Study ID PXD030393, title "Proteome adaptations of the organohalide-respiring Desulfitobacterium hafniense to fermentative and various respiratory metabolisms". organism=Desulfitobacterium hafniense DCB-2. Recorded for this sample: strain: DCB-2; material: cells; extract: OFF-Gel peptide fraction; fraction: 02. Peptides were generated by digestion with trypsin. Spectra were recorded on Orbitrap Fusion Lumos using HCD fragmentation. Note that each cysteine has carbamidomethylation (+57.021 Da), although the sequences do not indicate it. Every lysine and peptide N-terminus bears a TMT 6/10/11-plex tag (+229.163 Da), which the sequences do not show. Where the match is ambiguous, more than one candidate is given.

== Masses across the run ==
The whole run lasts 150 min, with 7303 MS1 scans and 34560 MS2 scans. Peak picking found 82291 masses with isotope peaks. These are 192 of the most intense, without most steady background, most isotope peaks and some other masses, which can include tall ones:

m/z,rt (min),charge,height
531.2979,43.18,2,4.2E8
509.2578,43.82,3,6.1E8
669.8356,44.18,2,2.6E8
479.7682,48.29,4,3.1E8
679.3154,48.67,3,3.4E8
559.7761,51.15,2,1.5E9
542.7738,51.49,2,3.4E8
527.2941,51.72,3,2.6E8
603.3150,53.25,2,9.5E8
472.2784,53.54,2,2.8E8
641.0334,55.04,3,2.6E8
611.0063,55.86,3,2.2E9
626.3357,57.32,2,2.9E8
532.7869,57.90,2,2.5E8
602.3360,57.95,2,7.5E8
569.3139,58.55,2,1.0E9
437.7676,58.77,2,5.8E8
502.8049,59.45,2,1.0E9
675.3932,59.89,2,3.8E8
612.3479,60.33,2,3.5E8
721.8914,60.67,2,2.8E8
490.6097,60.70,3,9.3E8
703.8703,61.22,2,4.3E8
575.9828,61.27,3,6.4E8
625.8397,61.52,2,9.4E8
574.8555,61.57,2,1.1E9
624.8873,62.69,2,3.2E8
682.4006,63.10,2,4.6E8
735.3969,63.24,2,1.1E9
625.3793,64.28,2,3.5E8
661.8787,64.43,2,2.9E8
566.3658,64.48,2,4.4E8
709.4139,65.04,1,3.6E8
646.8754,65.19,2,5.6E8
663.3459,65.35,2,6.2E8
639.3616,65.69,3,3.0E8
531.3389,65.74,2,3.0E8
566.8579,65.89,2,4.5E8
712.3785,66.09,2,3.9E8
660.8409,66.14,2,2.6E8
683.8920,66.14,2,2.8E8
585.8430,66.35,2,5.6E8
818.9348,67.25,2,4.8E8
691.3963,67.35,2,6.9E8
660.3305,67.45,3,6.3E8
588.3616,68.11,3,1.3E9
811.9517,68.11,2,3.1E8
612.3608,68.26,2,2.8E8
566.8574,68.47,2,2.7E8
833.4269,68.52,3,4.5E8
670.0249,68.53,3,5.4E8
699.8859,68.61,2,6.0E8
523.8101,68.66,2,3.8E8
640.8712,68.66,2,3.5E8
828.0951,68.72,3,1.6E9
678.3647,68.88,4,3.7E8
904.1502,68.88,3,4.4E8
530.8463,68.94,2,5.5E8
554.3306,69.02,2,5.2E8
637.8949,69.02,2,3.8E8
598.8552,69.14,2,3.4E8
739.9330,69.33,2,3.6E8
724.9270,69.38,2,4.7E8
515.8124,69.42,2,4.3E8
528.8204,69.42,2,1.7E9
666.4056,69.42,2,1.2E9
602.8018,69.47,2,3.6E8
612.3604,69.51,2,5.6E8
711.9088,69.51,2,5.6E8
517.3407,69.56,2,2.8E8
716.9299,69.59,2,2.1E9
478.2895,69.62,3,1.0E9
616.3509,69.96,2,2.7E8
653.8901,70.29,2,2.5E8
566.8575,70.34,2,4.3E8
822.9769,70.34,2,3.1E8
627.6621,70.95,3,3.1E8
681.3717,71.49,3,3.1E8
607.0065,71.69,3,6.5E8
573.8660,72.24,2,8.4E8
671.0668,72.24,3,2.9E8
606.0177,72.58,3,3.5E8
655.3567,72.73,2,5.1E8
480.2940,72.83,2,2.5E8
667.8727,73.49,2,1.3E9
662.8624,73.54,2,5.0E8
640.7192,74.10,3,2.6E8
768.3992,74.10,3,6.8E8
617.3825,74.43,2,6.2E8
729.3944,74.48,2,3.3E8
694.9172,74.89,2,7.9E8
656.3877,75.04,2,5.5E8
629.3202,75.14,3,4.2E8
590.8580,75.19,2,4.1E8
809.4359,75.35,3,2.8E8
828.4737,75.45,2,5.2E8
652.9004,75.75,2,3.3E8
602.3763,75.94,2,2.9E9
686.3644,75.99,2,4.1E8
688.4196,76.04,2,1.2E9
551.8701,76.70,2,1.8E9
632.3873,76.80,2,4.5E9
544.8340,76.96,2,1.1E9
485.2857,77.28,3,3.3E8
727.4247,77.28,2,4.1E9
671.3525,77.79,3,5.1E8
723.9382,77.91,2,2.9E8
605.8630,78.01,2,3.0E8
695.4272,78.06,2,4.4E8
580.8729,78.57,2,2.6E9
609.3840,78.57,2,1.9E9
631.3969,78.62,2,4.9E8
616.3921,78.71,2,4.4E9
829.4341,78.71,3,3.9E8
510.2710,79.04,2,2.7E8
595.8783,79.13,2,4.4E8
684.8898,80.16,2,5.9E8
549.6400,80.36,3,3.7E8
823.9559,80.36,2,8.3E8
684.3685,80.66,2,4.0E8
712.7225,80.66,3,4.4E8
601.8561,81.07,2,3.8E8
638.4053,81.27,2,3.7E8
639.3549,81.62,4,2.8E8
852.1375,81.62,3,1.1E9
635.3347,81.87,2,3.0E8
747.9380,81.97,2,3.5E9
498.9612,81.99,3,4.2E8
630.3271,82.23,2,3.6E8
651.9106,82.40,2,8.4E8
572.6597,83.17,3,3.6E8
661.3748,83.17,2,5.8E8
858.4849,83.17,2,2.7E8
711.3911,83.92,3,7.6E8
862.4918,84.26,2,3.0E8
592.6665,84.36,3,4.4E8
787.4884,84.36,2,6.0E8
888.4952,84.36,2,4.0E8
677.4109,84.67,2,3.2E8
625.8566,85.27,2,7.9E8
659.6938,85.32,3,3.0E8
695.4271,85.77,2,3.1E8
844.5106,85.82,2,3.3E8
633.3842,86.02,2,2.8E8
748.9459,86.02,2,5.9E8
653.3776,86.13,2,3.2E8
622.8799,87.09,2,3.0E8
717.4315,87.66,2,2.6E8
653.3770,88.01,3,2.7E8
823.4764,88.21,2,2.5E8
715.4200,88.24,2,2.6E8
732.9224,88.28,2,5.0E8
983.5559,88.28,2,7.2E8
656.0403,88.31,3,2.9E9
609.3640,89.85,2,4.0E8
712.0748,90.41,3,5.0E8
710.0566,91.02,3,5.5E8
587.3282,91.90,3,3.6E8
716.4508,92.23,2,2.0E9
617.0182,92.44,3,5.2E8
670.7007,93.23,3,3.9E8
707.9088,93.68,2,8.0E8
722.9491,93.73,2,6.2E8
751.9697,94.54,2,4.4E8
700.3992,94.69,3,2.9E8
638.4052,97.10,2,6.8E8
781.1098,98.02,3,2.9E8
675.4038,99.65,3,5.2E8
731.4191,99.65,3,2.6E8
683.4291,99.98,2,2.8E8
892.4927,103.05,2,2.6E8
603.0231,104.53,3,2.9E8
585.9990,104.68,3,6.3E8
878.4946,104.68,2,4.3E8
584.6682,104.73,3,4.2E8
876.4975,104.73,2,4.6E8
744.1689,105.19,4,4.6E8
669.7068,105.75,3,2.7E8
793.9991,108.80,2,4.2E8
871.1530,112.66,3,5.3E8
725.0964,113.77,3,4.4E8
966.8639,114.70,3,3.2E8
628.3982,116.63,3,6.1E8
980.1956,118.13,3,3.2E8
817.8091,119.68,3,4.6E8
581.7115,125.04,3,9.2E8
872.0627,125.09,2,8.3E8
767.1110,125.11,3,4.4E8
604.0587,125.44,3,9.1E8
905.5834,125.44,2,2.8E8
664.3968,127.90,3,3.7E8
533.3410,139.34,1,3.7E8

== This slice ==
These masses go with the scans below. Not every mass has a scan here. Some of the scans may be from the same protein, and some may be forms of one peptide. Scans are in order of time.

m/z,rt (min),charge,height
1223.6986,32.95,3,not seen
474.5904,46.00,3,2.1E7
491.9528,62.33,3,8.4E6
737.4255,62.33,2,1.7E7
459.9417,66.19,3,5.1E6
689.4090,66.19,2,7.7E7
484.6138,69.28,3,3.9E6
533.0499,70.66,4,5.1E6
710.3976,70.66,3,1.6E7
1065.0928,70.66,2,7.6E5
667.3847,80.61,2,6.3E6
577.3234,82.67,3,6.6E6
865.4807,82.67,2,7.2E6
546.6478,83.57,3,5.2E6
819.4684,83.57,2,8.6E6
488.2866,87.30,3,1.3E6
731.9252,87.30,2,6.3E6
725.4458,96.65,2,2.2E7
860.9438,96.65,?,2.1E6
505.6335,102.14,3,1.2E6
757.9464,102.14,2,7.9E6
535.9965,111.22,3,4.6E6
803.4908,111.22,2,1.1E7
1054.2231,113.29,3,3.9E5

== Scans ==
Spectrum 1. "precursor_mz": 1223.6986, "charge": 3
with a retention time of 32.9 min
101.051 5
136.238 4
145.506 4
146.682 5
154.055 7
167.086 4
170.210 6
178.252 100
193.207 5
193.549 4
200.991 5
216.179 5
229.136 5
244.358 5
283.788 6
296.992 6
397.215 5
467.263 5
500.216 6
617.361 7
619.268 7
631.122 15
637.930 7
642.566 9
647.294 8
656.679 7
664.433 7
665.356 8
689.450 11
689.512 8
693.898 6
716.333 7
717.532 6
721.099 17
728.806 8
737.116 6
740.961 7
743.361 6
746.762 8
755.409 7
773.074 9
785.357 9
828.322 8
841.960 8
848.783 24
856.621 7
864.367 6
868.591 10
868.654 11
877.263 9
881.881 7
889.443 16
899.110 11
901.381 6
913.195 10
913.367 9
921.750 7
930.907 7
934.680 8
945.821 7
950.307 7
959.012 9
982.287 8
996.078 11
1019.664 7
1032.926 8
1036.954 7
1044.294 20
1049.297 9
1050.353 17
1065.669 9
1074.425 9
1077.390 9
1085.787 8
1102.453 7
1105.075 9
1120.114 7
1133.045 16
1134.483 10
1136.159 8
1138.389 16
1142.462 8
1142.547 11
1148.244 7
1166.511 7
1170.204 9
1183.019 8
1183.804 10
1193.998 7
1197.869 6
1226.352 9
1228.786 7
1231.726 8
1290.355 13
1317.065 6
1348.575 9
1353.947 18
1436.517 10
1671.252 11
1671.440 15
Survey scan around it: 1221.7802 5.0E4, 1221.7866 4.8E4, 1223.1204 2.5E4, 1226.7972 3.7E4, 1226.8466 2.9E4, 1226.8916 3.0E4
Possible sequences: unassigned

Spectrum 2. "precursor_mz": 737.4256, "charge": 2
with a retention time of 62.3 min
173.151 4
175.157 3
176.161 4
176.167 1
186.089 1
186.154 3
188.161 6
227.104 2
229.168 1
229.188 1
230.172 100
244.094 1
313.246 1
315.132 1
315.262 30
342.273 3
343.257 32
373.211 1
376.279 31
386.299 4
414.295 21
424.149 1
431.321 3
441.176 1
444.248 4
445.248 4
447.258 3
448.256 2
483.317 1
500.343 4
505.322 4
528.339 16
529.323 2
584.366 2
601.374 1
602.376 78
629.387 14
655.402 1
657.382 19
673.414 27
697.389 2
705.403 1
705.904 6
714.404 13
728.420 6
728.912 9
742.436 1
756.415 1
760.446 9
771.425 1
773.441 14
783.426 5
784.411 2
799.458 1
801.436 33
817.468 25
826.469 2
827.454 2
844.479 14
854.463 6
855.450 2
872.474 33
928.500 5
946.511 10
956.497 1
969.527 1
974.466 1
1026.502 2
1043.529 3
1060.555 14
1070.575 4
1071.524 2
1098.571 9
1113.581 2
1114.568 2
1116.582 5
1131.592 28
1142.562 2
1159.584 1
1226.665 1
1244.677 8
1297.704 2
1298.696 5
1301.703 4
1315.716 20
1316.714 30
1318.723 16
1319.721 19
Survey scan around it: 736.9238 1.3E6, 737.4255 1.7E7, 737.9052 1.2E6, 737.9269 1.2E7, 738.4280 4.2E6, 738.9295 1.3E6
Possible sequences:
#1 IANEGSAPEK - 99%
Explained peaks: 376.279 y1; 505.322 y2; 602.376 y3; 673.414 y4; 760.446 y5; 817.468 y6; 946.511 y7; 1060.555 y8; 1131.592 y9; 343.257 b1; 414.295 b2; 528.339 b3; 657.382 b4; 714.404 b5; 801.436 b6; 872.474 b7; 969.527 b8; 1098.571 b9; 584.366 y3-H2O; 655.402 y4-H2O; 742.436 y5-H2O; 799.458 y6-H2O; 928.500 y7-H2O; 1043.529 y8-NH3; 1113.581 y9-H2O; 1114.568 y9-NH3; 783.426 b6-H2O; 784.411 b6-NH3; 854.463 b7-H2O; 855.450 b7-NH3; 315.262 a1; 386.299 a2; 500.343 a3; 629.387 a4; 773.441 a6; 844.479 a7; 1070.575 a9; 728.420 precursor-H2O^2; 728.912 precursor-NH3^2; 186.089 internal-AN; 227.104 internal-PE; 244.094 internal-NE; 315.132 internal-ANE; 230.172 cleaved tag

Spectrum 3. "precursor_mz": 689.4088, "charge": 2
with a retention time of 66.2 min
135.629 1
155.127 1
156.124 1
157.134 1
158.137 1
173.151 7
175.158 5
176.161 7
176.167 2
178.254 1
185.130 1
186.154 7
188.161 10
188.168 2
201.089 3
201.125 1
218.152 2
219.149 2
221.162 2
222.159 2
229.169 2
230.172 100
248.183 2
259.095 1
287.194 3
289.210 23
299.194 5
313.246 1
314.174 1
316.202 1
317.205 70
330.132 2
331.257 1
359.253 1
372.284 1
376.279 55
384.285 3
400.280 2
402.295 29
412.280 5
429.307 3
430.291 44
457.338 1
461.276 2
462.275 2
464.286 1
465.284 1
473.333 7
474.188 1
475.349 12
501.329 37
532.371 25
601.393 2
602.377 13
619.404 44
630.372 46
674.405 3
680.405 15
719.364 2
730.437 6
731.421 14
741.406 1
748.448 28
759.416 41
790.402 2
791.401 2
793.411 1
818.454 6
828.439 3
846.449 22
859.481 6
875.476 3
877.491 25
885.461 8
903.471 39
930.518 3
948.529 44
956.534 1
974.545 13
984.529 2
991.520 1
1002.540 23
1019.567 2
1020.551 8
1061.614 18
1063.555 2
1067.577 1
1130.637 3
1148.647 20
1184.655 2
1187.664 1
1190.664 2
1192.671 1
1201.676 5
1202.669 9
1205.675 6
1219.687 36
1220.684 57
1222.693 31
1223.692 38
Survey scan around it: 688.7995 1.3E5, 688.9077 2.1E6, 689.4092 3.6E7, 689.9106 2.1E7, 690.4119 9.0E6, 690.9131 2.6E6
Possible sequences:
#1 SIAEESGVK - 99%
Explained peaks: 376.279 y1; 475.349 y2; 532.371 y3; 619.404 y4; 748.448 y5; 877.491 y6; 948.529 y7; 1061.614 y8; 317.205 b1; 430.291 b2; 501.329 b3; 630.372 b4; 759.416 b5; 846.449 b6; 903.471 b7; 1002.540 b8; 359.253 y1-NH3; 457.338 y2-H2O; 601.393 y4-H2O; 602.377 y4-NH3; 730.437 y5-H2O; 731.421 y5-NH3; 859.481 y6-H2O; 930.518 y7-H2O; 412.280 b2-H2O; 741.406 b5-H2O; 828.439 b6-H2O; 885.461 b7-H2O; 984.529 b8-H2O; 289.210 a1; 402.295 a2; 473.333 a3; 818.454 a6; 875.476 a7; 974.545 a8; 680.405 precursor-H2O^2; 157.134 internal-IA-CO; 185.130 internal-IA; 201.089 internal-AE; 259.095 internal-EE; 314.174 internal-IAE; 330.132 internal-AEE; 230.172 cleaved tag

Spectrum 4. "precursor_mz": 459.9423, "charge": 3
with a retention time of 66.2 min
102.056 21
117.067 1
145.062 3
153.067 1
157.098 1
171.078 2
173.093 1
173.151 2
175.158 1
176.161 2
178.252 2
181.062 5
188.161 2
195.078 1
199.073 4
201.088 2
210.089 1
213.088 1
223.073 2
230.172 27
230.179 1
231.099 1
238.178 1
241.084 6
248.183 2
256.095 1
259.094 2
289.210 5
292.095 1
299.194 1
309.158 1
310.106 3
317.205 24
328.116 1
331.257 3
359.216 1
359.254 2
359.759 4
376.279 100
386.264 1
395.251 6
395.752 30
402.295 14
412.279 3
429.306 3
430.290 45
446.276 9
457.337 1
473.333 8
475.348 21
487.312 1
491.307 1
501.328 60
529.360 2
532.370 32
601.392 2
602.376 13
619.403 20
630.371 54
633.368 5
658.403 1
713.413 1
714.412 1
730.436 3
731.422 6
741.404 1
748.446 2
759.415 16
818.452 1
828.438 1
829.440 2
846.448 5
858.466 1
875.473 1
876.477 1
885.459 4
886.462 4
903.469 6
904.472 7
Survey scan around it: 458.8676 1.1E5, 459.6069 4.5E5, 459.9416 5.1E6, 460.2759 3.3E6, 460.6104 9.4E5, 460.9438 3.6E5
Same neutral mass as scan 3, at another charge and at about the same time. Recurring here: scan 3's b5, b6, b7, y1, y2, y3, y4 and y5.
Possible sequences:
#1 SIAEESGVK - 99%
Explained peaks: 376.279 y1; 475.348 y2; 238.178 y2^2; 532.370 y3; 619.403 y4; 748.446 y5; 317.205 b1; 430.290 b2; 501.328 b3; 630.371 b4; 759.415 b5; 846.448 b6; 903.469 b7; 359.254 y1-NH3; 457.337 y2-H2O; 601.392 y4-H2O; 602.376 y4-NH3; 730.436 y5-H2O; 731.422 y5-NH3; 412.279 b2-H2O; 741.404 b5-H2O; 828.438 b6-H2O; 885.459 b7-H2O; 289.210 a1; 402.295 a2; 473.333 a3; 818.452 a6; 875.473 a7; 117.067 internal-SG-CO; 145.062 internal-SG; 157.098 internal-GV; 173.093 internal-AE-CO; 201.088 internal-AE; 231.099 internal-EE-CO; 241.084 internal-EE-H2O; 259.094 internal-EE; 102.056 imm(E); 230.172 cleaved tag; 876.477 a7 isotope; 886.462 b7-H2O isotope

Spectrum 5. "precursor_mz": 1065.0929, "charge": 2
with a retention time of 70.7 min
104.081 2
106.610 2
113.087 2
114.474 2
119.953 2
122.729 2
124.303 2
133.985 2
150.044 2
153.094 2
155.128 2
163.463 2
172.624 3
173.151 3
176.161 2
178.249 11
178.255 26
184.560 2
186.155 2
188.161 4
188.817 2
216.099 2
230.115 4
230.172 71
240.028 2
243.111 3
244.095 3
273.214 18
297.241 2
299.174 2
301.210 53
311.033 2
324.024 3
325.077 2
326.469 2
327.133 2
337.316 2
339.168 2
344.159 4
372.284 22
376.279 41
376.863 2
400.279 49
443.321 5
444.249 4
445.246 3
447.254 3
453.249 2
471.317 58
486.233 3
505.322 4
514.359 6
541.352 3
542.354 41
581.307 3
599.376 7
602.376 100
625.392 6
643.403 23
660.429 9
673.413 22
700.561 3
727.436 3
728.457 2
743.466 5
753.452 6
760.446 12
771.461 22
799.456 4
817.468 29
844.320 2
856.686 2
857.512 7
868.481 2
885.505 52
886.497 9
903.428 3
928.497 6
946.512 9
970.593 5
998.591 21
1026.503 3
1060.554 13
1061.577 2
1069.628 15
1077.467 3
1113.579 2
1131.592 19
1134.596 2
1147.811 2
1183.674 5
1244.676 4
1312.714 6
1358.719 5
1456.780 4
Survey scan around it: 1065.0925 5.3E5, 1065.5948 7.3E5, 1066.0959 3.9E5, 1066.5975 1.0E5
Relative to scan 2, the neutral mass is about 655.33 Da heavier. Shared peaks include that scan's y2, y3, y4, y5, y6, y7, y8 and y9. Shifted by that mass: scan 2's b1 to 998.591 (b8 here), b2 to 1069.628 (b9 here), b3 to 1183.674 (b10 here), b4 to 1312.714 (b11 here), b6 to 1456.780 (b13 here).
Possible sequences:
#1 AVAATQNIANEGSAPEK - 99%
Explained peaks: 376.279 y1; 505.322 y2; 602.376 y3; 673.413 y4; 760.446 y5; 817.468 y6; 946.512 y7; 1060.554 y8; 1131.592 y9; 1244.676 y10; 1358.719 y11; 301.210 b1; 400.279 b2; 471.317 b3; 542.354 b4; 643.403 b5; 771.461 b6; 885.505 b7; 998.591 b8; 1069.628 b9; 1183.674 b10; 1312.714 b11; 1456.780 b13; 799.456 y6-H2O; 928.497 y7-H2O; 1113.579 y9-H2O; 625.392 b5-H2O; 753.452 b6-H2O; 868.481 b7-NH3; 273.214 a1; 372.284 a2; 443.321 a3; 514.359 a4; 743.466 a6; 857.512 a7; 970.593 a8; 216.099 internal-GSA; 230.115 internal-TQ; 243.111 internal-QN; 244.095 internal-NE; 299.174 internal-NIA; 344.159 internal-TQN; 230.172 cleaved tag

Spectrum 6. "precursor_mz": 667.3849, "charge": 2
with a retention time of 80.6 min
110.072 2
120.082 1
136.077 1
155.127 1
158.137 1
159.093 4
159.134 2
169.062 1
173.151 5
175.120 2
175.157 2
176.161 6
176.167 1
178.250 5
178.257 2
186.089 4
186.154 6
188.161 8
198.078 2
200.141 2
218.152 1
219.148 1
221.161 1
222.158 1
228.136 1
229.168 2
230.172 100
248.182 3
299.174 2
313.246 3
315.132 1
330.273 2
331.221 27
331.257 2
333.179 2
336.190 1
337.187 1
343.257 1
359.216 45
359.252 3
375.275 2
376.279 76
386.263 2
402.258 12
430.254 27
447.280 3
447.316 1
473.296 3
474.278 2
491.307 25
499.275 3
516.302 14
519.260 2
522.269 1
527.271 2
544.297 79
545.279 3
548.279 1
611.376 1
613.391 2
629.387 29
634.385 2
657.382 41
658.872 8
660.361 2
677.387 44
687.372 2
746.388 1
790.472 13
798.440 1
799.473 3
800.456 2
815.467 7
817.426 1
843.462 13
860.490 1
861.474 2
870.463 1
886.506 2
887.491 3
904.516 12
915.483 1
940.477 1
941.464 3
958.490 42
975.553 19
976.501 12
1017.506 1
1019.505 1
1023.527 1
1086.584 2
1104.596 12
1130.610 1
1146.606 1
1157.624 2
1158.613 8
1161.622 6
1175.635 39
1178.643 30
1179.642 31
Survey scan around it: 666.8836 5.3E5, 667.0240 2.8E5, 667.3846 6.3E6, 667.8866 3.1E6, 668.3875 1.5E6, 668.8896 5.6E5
Possible sequences:
#1 EANIWDK - 99%
Explained peaks: 376.279 y1; 491.307 y2; 677.387 y3; 790.472 y4; 904.516 y5; 975.553 y6; 359.216 b1; 430.254 b2; 544.297 b3; 657.382 b4; 843.462 b5; 958.490 b6; 359.252 y1-NH3; 473.296 y2-H2O; 474.278 y2-NH3; 660.361 y3-NH3; 886.506 y5-H2O; 887.491 y5-NH3; 527.271 b3-NH3; 940.477 b6-H2O; 941.464 b6-NH3; 331.221 a1; 402.258 a2; 516.302 a3; 629.387 a4; 815.467 a5; 658.872 precursor-NH3^2; 186.089 internal-AN; 200.141 internal-NI-CO; 228.136 internal-NI; 299.174 internal-ANI; 159.093 imm(W); 230.172 cleaved tag

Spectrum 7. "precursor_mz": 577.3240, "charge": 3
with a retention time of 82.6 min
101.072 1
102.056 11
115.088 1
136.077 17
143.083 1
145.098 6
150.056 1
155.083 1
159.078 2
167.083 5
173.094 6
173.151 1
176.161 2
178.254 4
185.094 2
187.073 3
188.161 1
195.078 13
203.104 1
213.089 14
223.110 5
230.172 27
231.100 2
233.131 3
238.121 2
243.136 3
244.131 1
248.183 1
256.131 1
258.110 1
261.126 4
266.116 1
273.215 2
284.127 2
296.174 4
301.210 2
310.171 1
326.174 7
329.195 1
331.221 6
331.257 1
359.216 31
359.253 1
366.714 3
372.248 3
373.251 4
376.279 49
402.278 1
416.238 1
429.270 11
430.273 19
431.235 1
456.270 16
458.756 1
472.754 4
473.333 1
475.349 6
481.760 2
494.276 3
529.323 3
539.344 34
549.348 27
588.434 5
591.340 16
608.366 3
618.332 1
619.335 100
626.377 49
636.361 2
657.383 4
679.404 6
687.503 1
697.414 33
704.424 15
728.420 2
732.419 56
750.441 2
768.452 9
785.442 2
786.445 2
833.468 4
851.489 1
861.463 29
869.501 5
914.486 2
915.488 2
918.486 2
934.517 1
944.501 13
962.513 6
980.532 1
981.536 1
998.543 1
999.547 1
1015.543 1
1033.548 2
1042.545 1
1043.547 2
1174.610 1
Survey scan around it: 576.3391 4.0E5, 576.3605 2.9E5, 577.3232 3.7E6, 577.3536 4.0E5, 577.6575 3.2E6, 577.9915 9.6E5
Possible sequences:
#1 EPYIETAASYK - 99%
Explained peaks: 376.279 y1; 539.344 y2; 626.377 y3; 697.414 y4; 768.452 y5; 869.501 y6; 998.543 y7; 359.216 b1; 456.270 b2; 619.335 b3; 732.419 b4; 861.463 b5; 962.513 b6; 1033.548 b7; 359.253 y1-NH3; 608.366 y3-H2O; 679.404 y4-H2O; 750.441 y5-H2O; 851.489 y6-H2O; 980.532 y7-H2O; 944.501 b6-H2O; 1015.543 b7-H2O; 331.221 a1; 591.340 a3; 704.424 a4; 833.468 a5; 934.517 a6; 115.088 internal-AA-CO; 143.083 internal-AA; 145.098 internal-TA-CO; 155.083 internal-TA-H2O; 159.078 internal-AS; 173.094 internal-TA; 203.104 internal-ET-CO; 213.089 internal-ET-H2O; 231.100 internal-ET; 233.131 internal-PY-CO; 243.136 internal-IE; 244.131 internal-TAA; 261.126 internal-PY; 102.056 imm(E); 136.077 imm(Y); 230.172 cleaved tag; 981.536 y7-H2O isotope; 999.547 y7 isotope
Probable co-eluting peptide: EGLQAGEQVIVK, charge 3, m/z 577.02; its peaks: 416.238 b2; 475.349 y2; 529.323 b3; 588.434 y3; 657.383 b4; 687.503 y4; 728.420 b5; 785.442 b6; 914.486 b7; 1042.545 b8

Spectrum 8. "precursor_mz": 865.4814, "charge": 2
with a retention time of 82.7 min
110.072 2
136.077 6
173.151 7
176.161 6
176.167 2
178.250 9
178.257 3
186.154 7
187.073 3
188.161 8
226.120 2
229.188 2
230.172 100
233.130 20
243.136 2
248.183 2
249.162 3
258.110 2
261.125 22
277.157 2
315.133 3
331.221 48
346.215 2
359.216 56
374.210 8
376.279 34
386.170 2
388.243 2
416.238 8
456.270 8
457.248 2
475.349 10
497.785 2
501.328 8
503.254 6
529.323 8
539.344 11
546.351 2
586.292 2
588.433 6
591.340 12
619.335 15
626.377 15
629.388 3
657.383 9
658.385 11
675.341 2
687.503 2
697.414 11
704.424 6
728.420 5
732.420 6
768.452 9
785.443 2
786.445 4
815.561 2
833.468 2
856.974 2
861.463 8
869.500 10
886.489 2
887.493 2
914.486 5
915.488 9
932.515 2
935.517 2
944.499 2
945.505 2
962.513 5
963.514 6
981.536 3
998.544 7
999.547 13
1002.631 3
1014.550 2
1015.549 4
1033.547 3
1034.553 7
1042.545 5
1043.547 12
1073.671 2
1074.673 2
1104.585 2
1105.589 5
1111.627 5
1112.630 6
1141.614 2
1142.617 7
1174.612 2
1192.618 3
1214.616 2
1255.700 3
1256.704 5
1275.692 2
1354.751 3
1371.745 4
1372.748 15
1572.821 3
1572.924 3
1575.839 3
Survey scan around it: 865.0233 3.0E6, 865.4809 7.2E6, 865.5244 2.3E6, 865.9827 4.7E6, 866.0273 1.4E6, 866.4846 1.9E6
Same neutral mass as scan 7, at another charge and at about the same time. Shared peaks include scan 7's b7, y1, y2, y3, y4, y5, y6 and y7.
Possible sequences:
#1 EPYIETAASYK - 99%
Explained peaks: 376.279 y1; 539.344 y2; 626.377 y3; 697.414 y4; 768.452 y5; 869.500 y6; 998.544 y7; 1111.627 y8; 1371.745 y10; 359.216 b1; 456.270 b2; 619.335 b3; 732.420 b4; 861.463 b5; 962.513 b6; 1033.547 b7; 1104.585 b8; 944.499 b6-H2O; 331.221 a1; 591.340 a3; 704.424 a4; 833.468 a5; 856.974 precursor-NH3^2; 374.210 internal-PYI; 503.254 internal-PYIE; 675.341 internal-PYIETA; 136.077 imm(Y); 230.172 cleaved tag; 1112.630 y8 isotope
Probable co-eluting peptide: EGLQAGEQVIVK, charge 2, m/z 865.02; its peaks: 416.238 b2; 475.349 y2; 529.323 b3; 588.433 y3; 657.383 b4; 687.503 y4; 728.420 b5; 785.443 b6; 815.561 y5; 914.486 b7; 1042.545 b8; 1141.614 b9

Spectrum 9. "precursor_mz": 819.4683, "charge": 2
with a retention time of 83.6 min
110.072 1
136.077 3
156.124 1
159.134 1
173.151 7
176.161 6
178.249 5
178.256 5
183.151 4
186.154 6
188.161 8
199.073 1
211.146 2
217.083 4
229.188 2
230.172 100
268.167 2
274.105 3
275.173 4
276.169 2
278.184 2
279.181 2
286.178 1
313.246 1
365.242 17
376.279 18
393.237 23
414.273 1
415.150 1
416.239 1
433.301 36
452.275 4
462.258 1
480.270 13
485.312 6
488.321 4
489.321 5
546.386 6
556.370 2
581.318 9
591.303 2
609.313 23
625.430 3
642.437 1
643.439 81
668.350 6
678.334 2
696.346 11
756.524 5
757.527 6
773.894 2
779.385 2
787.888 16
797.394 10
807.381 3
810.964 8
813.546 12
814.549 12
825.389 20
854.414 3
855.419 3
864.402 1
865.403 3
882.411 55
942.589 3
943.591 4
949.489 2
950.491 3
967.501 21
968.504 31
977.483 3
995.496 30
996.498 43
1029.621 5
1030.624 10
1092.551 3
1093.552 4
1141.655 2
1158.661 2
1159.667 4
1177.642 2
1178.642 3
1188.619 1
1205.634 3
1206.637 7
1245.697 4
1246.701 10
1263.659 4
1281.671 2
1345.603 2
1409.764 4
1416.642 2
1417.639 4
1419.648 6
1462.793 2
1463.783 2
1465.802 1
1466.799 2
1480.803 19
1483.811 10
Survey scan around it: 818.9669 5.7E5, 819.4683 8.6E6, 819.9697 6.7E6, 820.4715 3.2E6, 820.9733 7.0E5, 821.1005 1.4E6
Possible sequences:
#1 YSESEGLPLGK - 99%
Explained peaks: 376.279 y1; 433.301 y2; 546.386 y3; 643.439 y4; 756.524 y5; 813.546 y6; 942.589 y7; 1029.621 y8; 1158.661 y9; 1245.697 y10; 393.237 b1; 480.270 b2; 609.313 b3; 696.346 b4; 825.389 b5; 882.411 b6; 995.496 b7; 1092.551 b8; 1205.634 b9; 625.430 y4-H2O; 462.258 b2-H2O; 591.303 b3-H2O; 678.334 b4-H2O; 807.381 b5-H2O; 864.402 b6-H2O; 977.483 b7-H2O; 365.242 a1; 452.275 a2; 581.318 a3; 668.350 a4; 797.394 a5; 854.414 a6; 967.501 a7; 1177.642 a9; 183.151 internal-LP-CO; 199.073 internal-SE-H2O; 211.146 internal-LP; 217.083 internal-SE; 268.167 internal-GLP; 274.105 internal-SEG; 136.077 imm(Y); 230.172 cleaved tag; 814.549 y6 isotope; 855.419 a6 isotope

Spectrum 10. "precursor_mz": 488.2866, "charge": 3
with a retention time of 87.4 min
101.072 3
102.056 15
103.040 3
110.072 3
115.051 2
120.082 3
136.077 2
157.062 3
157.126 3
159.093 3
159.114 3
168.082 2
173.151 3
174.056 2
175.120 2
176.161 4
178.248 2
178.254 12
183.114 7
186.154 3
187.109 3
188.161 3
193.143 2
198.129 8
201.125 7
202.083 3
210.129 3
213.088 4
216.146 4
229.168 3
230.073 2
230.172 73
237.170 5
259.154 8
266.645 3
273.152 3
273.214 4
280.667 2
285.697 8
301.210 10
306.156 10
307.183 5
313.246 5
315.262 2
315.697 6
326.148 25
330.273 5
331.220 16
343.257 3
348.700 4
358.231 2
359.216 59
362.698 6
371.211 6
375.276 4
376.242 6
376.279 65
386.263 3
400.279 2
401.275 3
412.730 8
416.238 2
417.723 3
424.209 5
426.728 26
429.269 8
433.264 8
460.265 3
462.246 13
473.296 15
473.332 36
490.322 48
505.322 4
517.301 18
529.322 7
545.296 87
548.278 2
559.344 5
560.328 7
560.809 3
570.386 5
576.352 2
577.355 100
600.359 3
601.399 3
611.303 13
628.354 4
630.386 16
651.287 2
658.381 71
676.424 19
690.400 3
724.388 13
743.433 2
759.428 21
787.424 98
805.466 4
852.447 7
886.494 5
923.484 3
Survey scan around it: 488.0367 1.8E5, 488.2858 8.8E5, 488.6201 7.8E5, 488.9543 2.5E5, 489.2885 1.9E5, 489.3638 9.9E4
Possible sequences:
#1 EWLEVSNK - 99%
Explained peaks: 376.279 y1; 490.322 y2; 577.355 y3; 676.424 y4; 805.466 y5; 359.216 b1; 545.296 b2; 658.381 b3; 787.424 b4; 886.494 b5; 473.296 y2-NH3; 559.344 y3-H2O; 560.328 y3-NH3; 280.667 y3-NH3^2; 331.220 a1; 517.301 a2; 630.386 a3; 759.428 a4; 159.114 internal-VS-CO; 187.109 internal-VS; 202.083 internal-SN; 102.056 imm(E); 159.093 imm(W); 230.172 cleaved tag

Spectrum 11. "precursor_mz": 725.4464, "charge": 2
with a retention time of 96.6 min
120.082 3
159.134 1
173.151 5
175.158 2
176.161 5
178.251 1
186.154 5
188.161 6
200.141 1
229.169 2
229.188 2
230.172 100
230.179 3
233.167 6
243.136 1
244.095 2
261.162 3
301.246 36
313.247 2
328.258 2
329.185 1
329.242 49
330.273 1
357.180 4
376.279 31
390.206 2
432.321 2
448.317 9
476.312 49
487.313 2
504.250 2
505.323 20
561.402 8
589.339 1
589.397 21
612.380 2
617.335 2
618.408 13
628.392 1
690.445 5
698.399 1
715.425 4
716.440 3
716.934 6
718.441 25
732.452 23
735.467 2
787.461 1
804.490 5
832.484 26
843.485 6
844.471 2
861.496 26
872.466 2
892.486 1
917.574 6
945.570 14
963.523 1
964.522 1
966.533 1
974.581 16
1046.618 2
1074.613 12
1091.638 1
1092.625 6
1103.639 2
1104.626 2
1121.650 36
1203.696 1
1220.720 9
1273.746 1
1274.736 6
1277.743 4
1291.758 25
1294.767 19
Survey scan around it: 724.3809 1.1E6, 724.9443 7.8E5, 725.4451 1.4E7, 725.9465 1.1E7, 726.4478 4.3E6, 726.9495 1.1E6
Possible sequences:
#1 VFIENLEK - 99%
Explained peaks: 376.279 y1; 505.323 y2; 618.408 y3; 732.452 y4; 861.496 y5; 974.581 y6; 1121.650 y7; 329.242 b1; 476.312 b2; 589.397 b3; 718.441 b4; 832.484 b5; 945.570 b6; 1074.613 b7; 487.313 y2-H2O; 715.425 y4-NH3; 843.485 y5-H2O; 844.471 y5-NH3; 1103.639 y7-H2O; 1104.626 y7-NH3; 301.246 a1; 448.317 a2; 561.402 a3; 690.445 a4; 804.490 a5; 917.574 a6; 1046.618 a7; 716.440 precursor-H2O^2; 716.934 precursor-NH3^2; 233.167 internal-FI-CO; 243.136 internal-IE; 244.095 internal-EN; 261.162 internal-FI; 357.180 internal-IEN; 390.206 internal-FIE; 504.250 internal-FIEN; 120.082 imm(F); 230.172 cleaved tag

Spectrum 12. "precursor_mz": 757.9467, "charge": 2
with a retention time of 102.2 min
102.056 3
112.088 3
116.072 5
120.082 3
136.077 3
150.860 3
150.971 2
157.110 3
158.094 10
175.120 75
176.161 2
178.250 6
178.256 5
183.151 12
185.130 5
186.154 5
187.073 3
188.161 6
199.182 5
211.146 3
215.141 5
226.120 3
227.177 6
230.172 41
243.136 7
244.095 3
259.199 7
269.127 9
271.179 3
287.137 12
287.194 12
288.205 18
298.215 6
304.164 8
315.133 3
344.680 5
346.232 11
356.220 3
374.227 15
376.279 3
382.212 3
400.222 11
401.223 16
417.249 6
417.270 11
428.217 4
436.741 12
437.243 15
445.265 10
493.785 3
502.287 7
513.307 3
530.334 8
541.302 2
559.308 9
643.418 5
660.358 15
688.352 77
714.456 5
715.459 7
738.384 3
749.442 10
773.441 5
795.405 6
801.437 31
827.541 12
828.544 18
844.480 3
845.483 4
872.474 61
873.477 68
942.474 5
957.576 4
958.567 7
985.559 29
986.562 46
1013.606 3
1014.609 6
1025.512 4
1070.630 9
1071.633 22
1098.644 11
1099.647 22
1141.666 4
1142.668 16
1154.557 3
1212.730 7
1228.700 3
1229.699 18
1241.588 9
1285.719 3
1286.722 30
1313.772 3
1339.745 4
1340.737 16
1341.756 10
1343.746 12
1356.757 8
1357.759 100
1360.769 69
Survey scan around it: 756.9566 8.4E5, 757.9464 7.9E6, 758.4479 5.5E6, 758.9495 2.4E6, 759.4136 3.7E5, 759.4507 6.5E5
Possible sequences:
#1 GSAGGEIALLLER - 99%
Explained peaks: 175.120 y1; 304.164 y2; 417.249 y3; 530.334 y4; 643.418 y5; 714.456 y6; 827.541 y7; 1013.606 y9; 1070.630 y10; 1141.666 y11; 1228.700 y12; 287.194 b1; 374.227 b2; 445.265 b3; 502.287 b4; 559.308 b5; 688.352 b6; 801.437 b7; 872.474 b8; 985.559 b9; 1098.644 b10; 157.110 y1-H2O; 158.094 y1-NH3; 287.137 y2-NH3; 400.222 y3-NH3; 513.307 y4-NH3; 356.220 b2-H2O; 541.302 b5-H2O; 259.199 a1; 346.232 a2; 417.270 a3; 660.358 a6; 773.441 a7; 844.480 a8; 244.095 internal-GGE; 298.215 internal-IAL; 315.133 internal-AGGE; 102.056 imm(E); 112.088 imm(R-NH3); 230.172 cleaved tag; 873.477 b8 isotope

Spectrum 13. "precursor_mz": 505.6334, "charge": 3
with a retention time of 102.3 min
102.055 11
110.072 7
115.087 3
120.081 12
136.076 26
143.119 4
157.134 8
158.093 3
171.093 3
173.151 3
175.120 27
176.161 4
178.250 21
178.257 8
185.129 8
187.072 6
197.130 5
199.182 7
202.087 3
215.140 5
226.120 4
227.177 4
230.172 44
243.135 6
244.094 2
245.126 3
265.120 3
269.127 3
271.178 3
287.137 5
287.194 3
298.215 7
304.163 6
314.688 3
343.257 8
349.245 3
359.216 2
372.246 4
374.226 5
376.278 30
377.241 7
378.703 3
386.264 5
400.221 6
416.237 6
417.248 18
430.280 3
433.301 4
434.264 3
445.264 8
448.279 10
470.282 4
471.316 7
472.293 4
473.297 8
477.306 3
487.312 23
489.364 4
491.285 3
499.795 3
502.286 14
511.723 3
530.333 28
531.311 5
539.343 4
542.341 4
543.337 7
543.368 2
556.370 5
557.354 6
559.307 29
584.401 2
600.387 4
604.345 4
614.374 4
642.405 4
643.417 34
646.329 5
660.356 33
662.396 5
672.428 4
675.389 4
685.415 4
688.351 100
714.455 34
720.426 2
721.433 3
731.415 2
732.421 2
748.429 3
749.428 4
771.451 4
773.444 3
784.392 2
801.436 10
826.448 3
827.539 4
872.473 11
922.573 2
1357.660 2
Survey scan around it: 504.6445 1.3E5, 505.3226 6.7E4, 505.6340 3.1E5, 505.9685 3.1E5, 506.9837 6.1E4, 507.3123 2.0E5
The same neutral mass as scan 12, in a different charge state and at about the same time. Recurring here: scan 12's b8, y1, y2, y3, y4, y5, y6 and y7.
Possible sequences:
#1 GSAGGEIALLLER - 99%
Explained peaks: 175.120 y1; 304.163 y2; 417.248 y3; 530.333 y4; 643.417 y5; 714.455 y6; 827.539 y7; 287.194 b1; 374.226 b2; 445.264 b3; 502.286 b4; 559.307 b5; 688.351 b6; 801.436 b7; 872.473 b8; 158.093 y1-NH3; 287.137 y2-NH3; 400.221 y3-NH3; 470.282 y8-NH3^2; 531.311 a5; 660.356 a6; 773.444 a7; 157.134 internal-IA-CO; 185.129 internal-IA; 187.072 internal-GE; 199.182 internal-LL-CO; 215.140 internal-EI-CO; 227.177 internal-LL; 243.135 internal-EI; 244.094 internal-GGE; 298.215 internal-IAL; 102.055 imm(E); 230.172 cleaved tag
Probable co-eluting peptide: ALEVEAAGLAALR, charge 3, m/z 504.97; its peaks: 430.280 y4; 543.337 b3; 543.368 y5; 600.387 y6; 642.405 b4; 771.451 b5

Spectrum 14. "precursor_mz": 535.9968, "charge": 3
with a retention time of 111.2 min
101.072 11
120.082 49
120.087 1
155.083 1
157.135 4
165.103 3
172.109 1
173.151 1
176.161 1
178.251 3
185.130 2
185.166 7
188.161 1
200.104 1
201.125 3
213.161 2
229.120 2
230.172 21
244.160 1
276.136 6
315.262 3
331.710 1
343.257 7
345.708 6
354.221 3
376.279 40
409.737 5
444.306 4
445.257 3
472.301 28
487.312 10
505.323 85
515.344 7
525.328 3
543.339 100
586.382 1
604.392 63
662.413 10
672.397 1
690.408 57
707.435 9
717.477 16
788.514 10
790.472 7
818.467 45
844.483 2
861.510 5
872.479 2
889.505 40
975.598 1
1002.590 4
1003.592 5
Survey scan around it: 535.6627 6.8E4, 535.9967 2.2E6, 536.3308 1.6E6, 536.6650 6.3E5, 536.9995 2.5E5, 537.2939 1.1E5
Possible sequences:
#1 LEAFQALVEK - 99%
Explained peaks: 376.279 y1; 505.323 y2; 604.392 y3; 717.477 y4; 788.514 y5; 343.257 b1; 472.301 b2; 543.339 b3; 690.408 b4; 818.467 b5; 889.505 b6; 1002.590 b7; 487.312 y2-H2O; 244.160 y2-H2O^2; 586.382 y3-H2O; 525.328 b3-H2O; 672.397 b4-H2O; 872.479 b6-NH3; 315.262 a1; 444.306 a2; 515.344 a3; 662.413 a4; 790.472 a5; 861.510 a6; 157.135 internal-AL-CO; 172.109 internal-QA-CO; 185.130 internal-AL; 185.166 internal-LV-CO; 200.104 internal-QA; 201.125 internal-VE-CO; 213.161 internal-LV; 229.120 internal-VE; 276.136 internal-FQ; 101.072 imm(Q); 120.082 imm(F); 230.172 cleaved tag; 1003.592 b7 isotope

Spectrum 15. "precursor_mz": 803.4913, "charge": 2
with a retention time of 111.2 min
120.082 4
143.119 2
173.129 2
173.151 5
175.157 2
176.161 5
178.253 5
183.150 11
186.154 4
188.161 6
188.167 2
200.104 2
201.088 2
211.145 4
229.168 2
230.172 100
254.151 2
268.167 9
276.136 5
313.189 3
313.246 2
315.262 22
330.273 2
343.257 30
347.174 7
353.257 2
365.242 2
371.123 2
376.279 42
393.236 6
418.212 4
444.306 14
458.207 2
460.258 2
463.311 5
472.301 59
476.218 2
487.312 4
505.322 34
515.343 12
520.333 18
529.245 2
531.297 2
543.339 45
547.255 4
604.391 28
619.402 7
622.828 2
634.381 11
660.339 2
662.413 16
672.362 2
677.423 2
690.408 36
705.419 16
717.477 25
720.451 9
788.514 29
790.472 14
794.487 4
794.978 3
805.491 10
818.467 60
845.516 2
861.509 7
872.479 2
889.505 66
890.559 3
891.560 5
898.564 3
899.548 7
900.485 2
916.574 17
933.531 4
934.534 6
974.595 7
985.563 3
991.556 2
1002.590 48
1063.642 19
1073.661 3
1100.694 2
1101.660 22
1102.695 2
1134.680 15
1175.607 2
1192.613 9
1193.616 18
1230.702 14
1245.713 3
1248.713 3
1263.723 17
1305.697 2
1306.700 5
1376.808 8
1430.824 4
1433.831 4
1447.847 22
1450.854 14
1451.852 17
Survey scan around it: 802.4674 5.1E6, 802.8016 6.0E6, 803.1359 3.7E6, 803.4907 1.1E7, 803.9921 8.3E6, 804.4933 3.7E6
Same neutral mass as scan 14, at another charge and at about the same time. Shared peaks include scan 14's b5, b6, b7, y1, y2, y3, y4 and y5.
Possible sequences:
#1 LEAFQALVEK - 99%
Explained peaks: 376.279 y1; 505.322 y2; 604.391 y3; 717.477 y4; 788.514 y5; 916.574 y6; 1063.642 y7; 1134.680 y8; 1263.723 y9; 343.257 b1; 472.301 b2; 543.339 b3; 690.408 b4; 818.467 b5; 889.505 b6; 1002.590 b7; 1101.660 b8; 1230.702 b9; 487.312 y2-H2O; 898.564 y6-H2O; 899.548 y6-NH3; 1245.713 y9-H2O; 872.479 b6-NH3; 985.563 b7-NH3; 315.262 a1; 444.306 a2; 515.343 a3; 662.413 a4; 790.472 a5; 861.509 a6; 974.595 a7; 1073.661 a8; 794.487 precursor-H2O^2; 794.978 precursor-NH3^2; 200.104 internal-QA; 201.088 internal-EA; 276.136 internal-FQ; 313.189 internal-QAL; 347.174 internal-AFQ; 418.212 internal-AFQA; 460.258 internal-FQAL; 476.218 internal-EAFQ; 120.082 imm(F); 230.172 cleaved tag

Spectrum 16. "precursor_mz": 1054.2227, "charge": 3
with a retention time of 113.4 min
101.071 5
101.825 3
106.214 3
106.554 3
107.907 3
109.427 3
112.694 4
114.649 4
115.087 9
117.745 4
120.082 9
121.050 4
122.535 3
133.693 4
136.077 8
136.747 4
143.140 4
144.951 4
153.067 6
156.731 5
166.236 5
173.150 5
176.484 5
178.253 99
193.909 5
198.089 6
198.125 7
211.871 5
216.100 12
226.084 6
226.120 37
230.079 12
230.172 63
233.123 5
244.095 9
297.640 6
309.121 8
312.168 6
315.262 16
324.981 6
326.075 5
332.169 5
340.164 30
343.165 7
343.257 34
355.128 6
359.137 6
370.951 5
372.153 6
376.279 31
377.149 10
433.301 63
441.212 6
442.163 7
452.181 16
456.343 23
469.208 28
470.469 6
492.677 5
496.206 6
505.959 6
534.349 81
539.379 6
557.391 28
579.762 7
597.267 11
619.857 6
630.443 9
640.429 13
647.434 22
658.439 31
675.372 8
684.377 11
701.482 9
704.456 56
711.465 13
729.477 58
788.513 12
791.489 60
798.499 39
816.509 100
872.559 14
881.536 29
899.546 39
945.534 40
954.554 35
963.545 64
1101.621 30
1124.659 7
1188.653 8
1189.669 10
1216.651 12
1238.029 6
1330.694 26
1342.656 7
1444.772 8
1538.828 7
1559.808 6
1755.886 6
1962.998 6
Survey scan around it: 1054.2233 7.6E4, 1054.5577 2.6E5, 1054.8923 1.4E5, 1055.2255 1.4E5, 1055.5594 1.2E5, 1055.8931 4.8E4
Possible sequences:
#1 ILTTASM[+15.9949]PQNEQSAINDFYSGLTGK - 99%
Explained peaks: 376.279 y1; 433.301 y2; 534.349 y3; 647.434 y4; 704.456 y5; 791.489 y6; 954.554 y7; 1101.621 y8; 1216.651 y9; 1330.694 y10; 343.257 b1; 456.343 b2; 557.391 b3; 658.439 b4; 729.477 b5; 816.509 b6; 963.545 b7; 1188.653 b9; 1559.808 b12; 539.379 b3-H2O; 640.429 b4-H2O; 711.465 b5-H2O; 798.499 b6-H2O; 899.546 b7-CH4SO; 945.534 b7-H2O; 1124.659 b9-CH4SO; 315.262 a1; 630.443 a4; 701.482 a5; 788.513 a6; 198.089 internal-QS-H2O; 198.125 internal-PQ-CO; 216.100 internal-QS; 226.084 internal-NE-H2O; 226.120 internal-PQ; 230.079 internal-ND; 244.095 internal-NE; 340.164 internal-PQN; 343.165 internal-IND; 372.153 internal-QNE; 377.149 internal-NDF; 469.208 internal-PQNE; 597.267 internal-PQNEQ; 101.071 imm(Q); 120.082 imm(F); 136.077 imm(Y); 230.172 cleaved tag

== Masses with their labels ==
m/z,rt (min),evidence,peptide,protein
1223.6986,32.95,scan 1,unknown,-
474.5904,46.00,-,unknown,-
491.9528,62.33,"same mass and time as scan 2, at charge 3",IANEGSAPEK,Citrate transporter (B8G252)
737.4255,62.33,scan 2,IANEGSAPEK,Citrate transporter (B8G252)
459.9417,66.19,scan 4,SIAEESGVK,Citrate transporter (B8G252)
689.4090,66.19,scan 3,SIAEESGVK,Citrate transporter (B8G252)
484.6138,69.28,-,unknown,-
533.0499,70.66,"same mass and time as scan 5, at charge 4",AVAATQNIANEGSAPEK,Citrate transporter (B8G252)
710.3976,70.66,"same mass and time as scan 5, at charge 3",AVAATQNIANEGSAPEK,Citrate transporter (B8G252)
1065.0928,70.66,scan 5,AVAATQNIANEGSAPEK,Citrate transporter (B8G252)
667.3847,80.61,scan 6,EANIWDK,DEAD/DEAH box helicase domain protein (B8FV51)
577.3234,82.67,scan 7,EPYIETAASYK,DEAD/DEAH box helicase domain protein (B8FV51)
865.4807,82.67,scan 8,EPYIETAASYK,DEAD/DEAH box helicase domain protein (B8FV51)
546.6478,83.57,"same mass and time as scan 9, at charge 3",YSESEGLPLGK,DEAD/DEAH box helicase domain protein (B8FV51)
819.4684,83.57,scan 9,YSESEGLPLGK,DEAD/DEAH box helicase domain protein (B8FV51)
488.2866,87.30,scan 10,EWLEVSNK,DEAD/DEAH box helicase domain protein (B8FV51)
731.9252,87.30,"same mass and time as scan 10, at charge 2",EWLEVSNK,DEAD/DEAH box helicase domain protein (B8FV51)
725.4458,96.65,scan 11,VFIENLEK,DEAD/DEAH box helicase domain protein (B8FV51)
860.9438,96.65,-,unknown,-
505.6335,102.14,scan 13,GSAGGEIALLLER,DEAD/DEAH box helicase domain protein (B8FV51)
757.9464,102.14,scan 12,GSAGGEIALLLER,DEAD/DEAH box helicase domain protein (B8FV51)
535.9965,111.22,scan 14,LEAFQALVEK,Pyridoxamine 5'-phosphate oxidase-related FMN-binding (B8FPX1)
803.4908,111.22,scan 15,LEAFQALVEK,Pyridoxamine 5'-phosphate oxidase-related FMN-binding (B8FPX1)
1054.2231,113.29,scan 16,ILTTASM[+15.9949]PQNEQSAINDFYSGLTGK,DEAD/DEAH box helicase domain protein (B8FV51)

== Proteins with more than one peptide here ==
- Scans 2, 3, 4 and 5: 3 peptides of Citrate transporter (Dhaf_1314, B8G252). These scans cover residues 225-241 and 433-441 of its 469 residues.
- Scans 6, 7, 8, 9, 10, 11, 12, 13 and 16: 7 peptides of DEAD/DEAH box helicase domain protein (Dhaf_0631, B8FV51). These scans cover residues 54-64, 264-271, 313-319, 322-329, 344-356, 371-395 and 552-562 of its 1740 residues.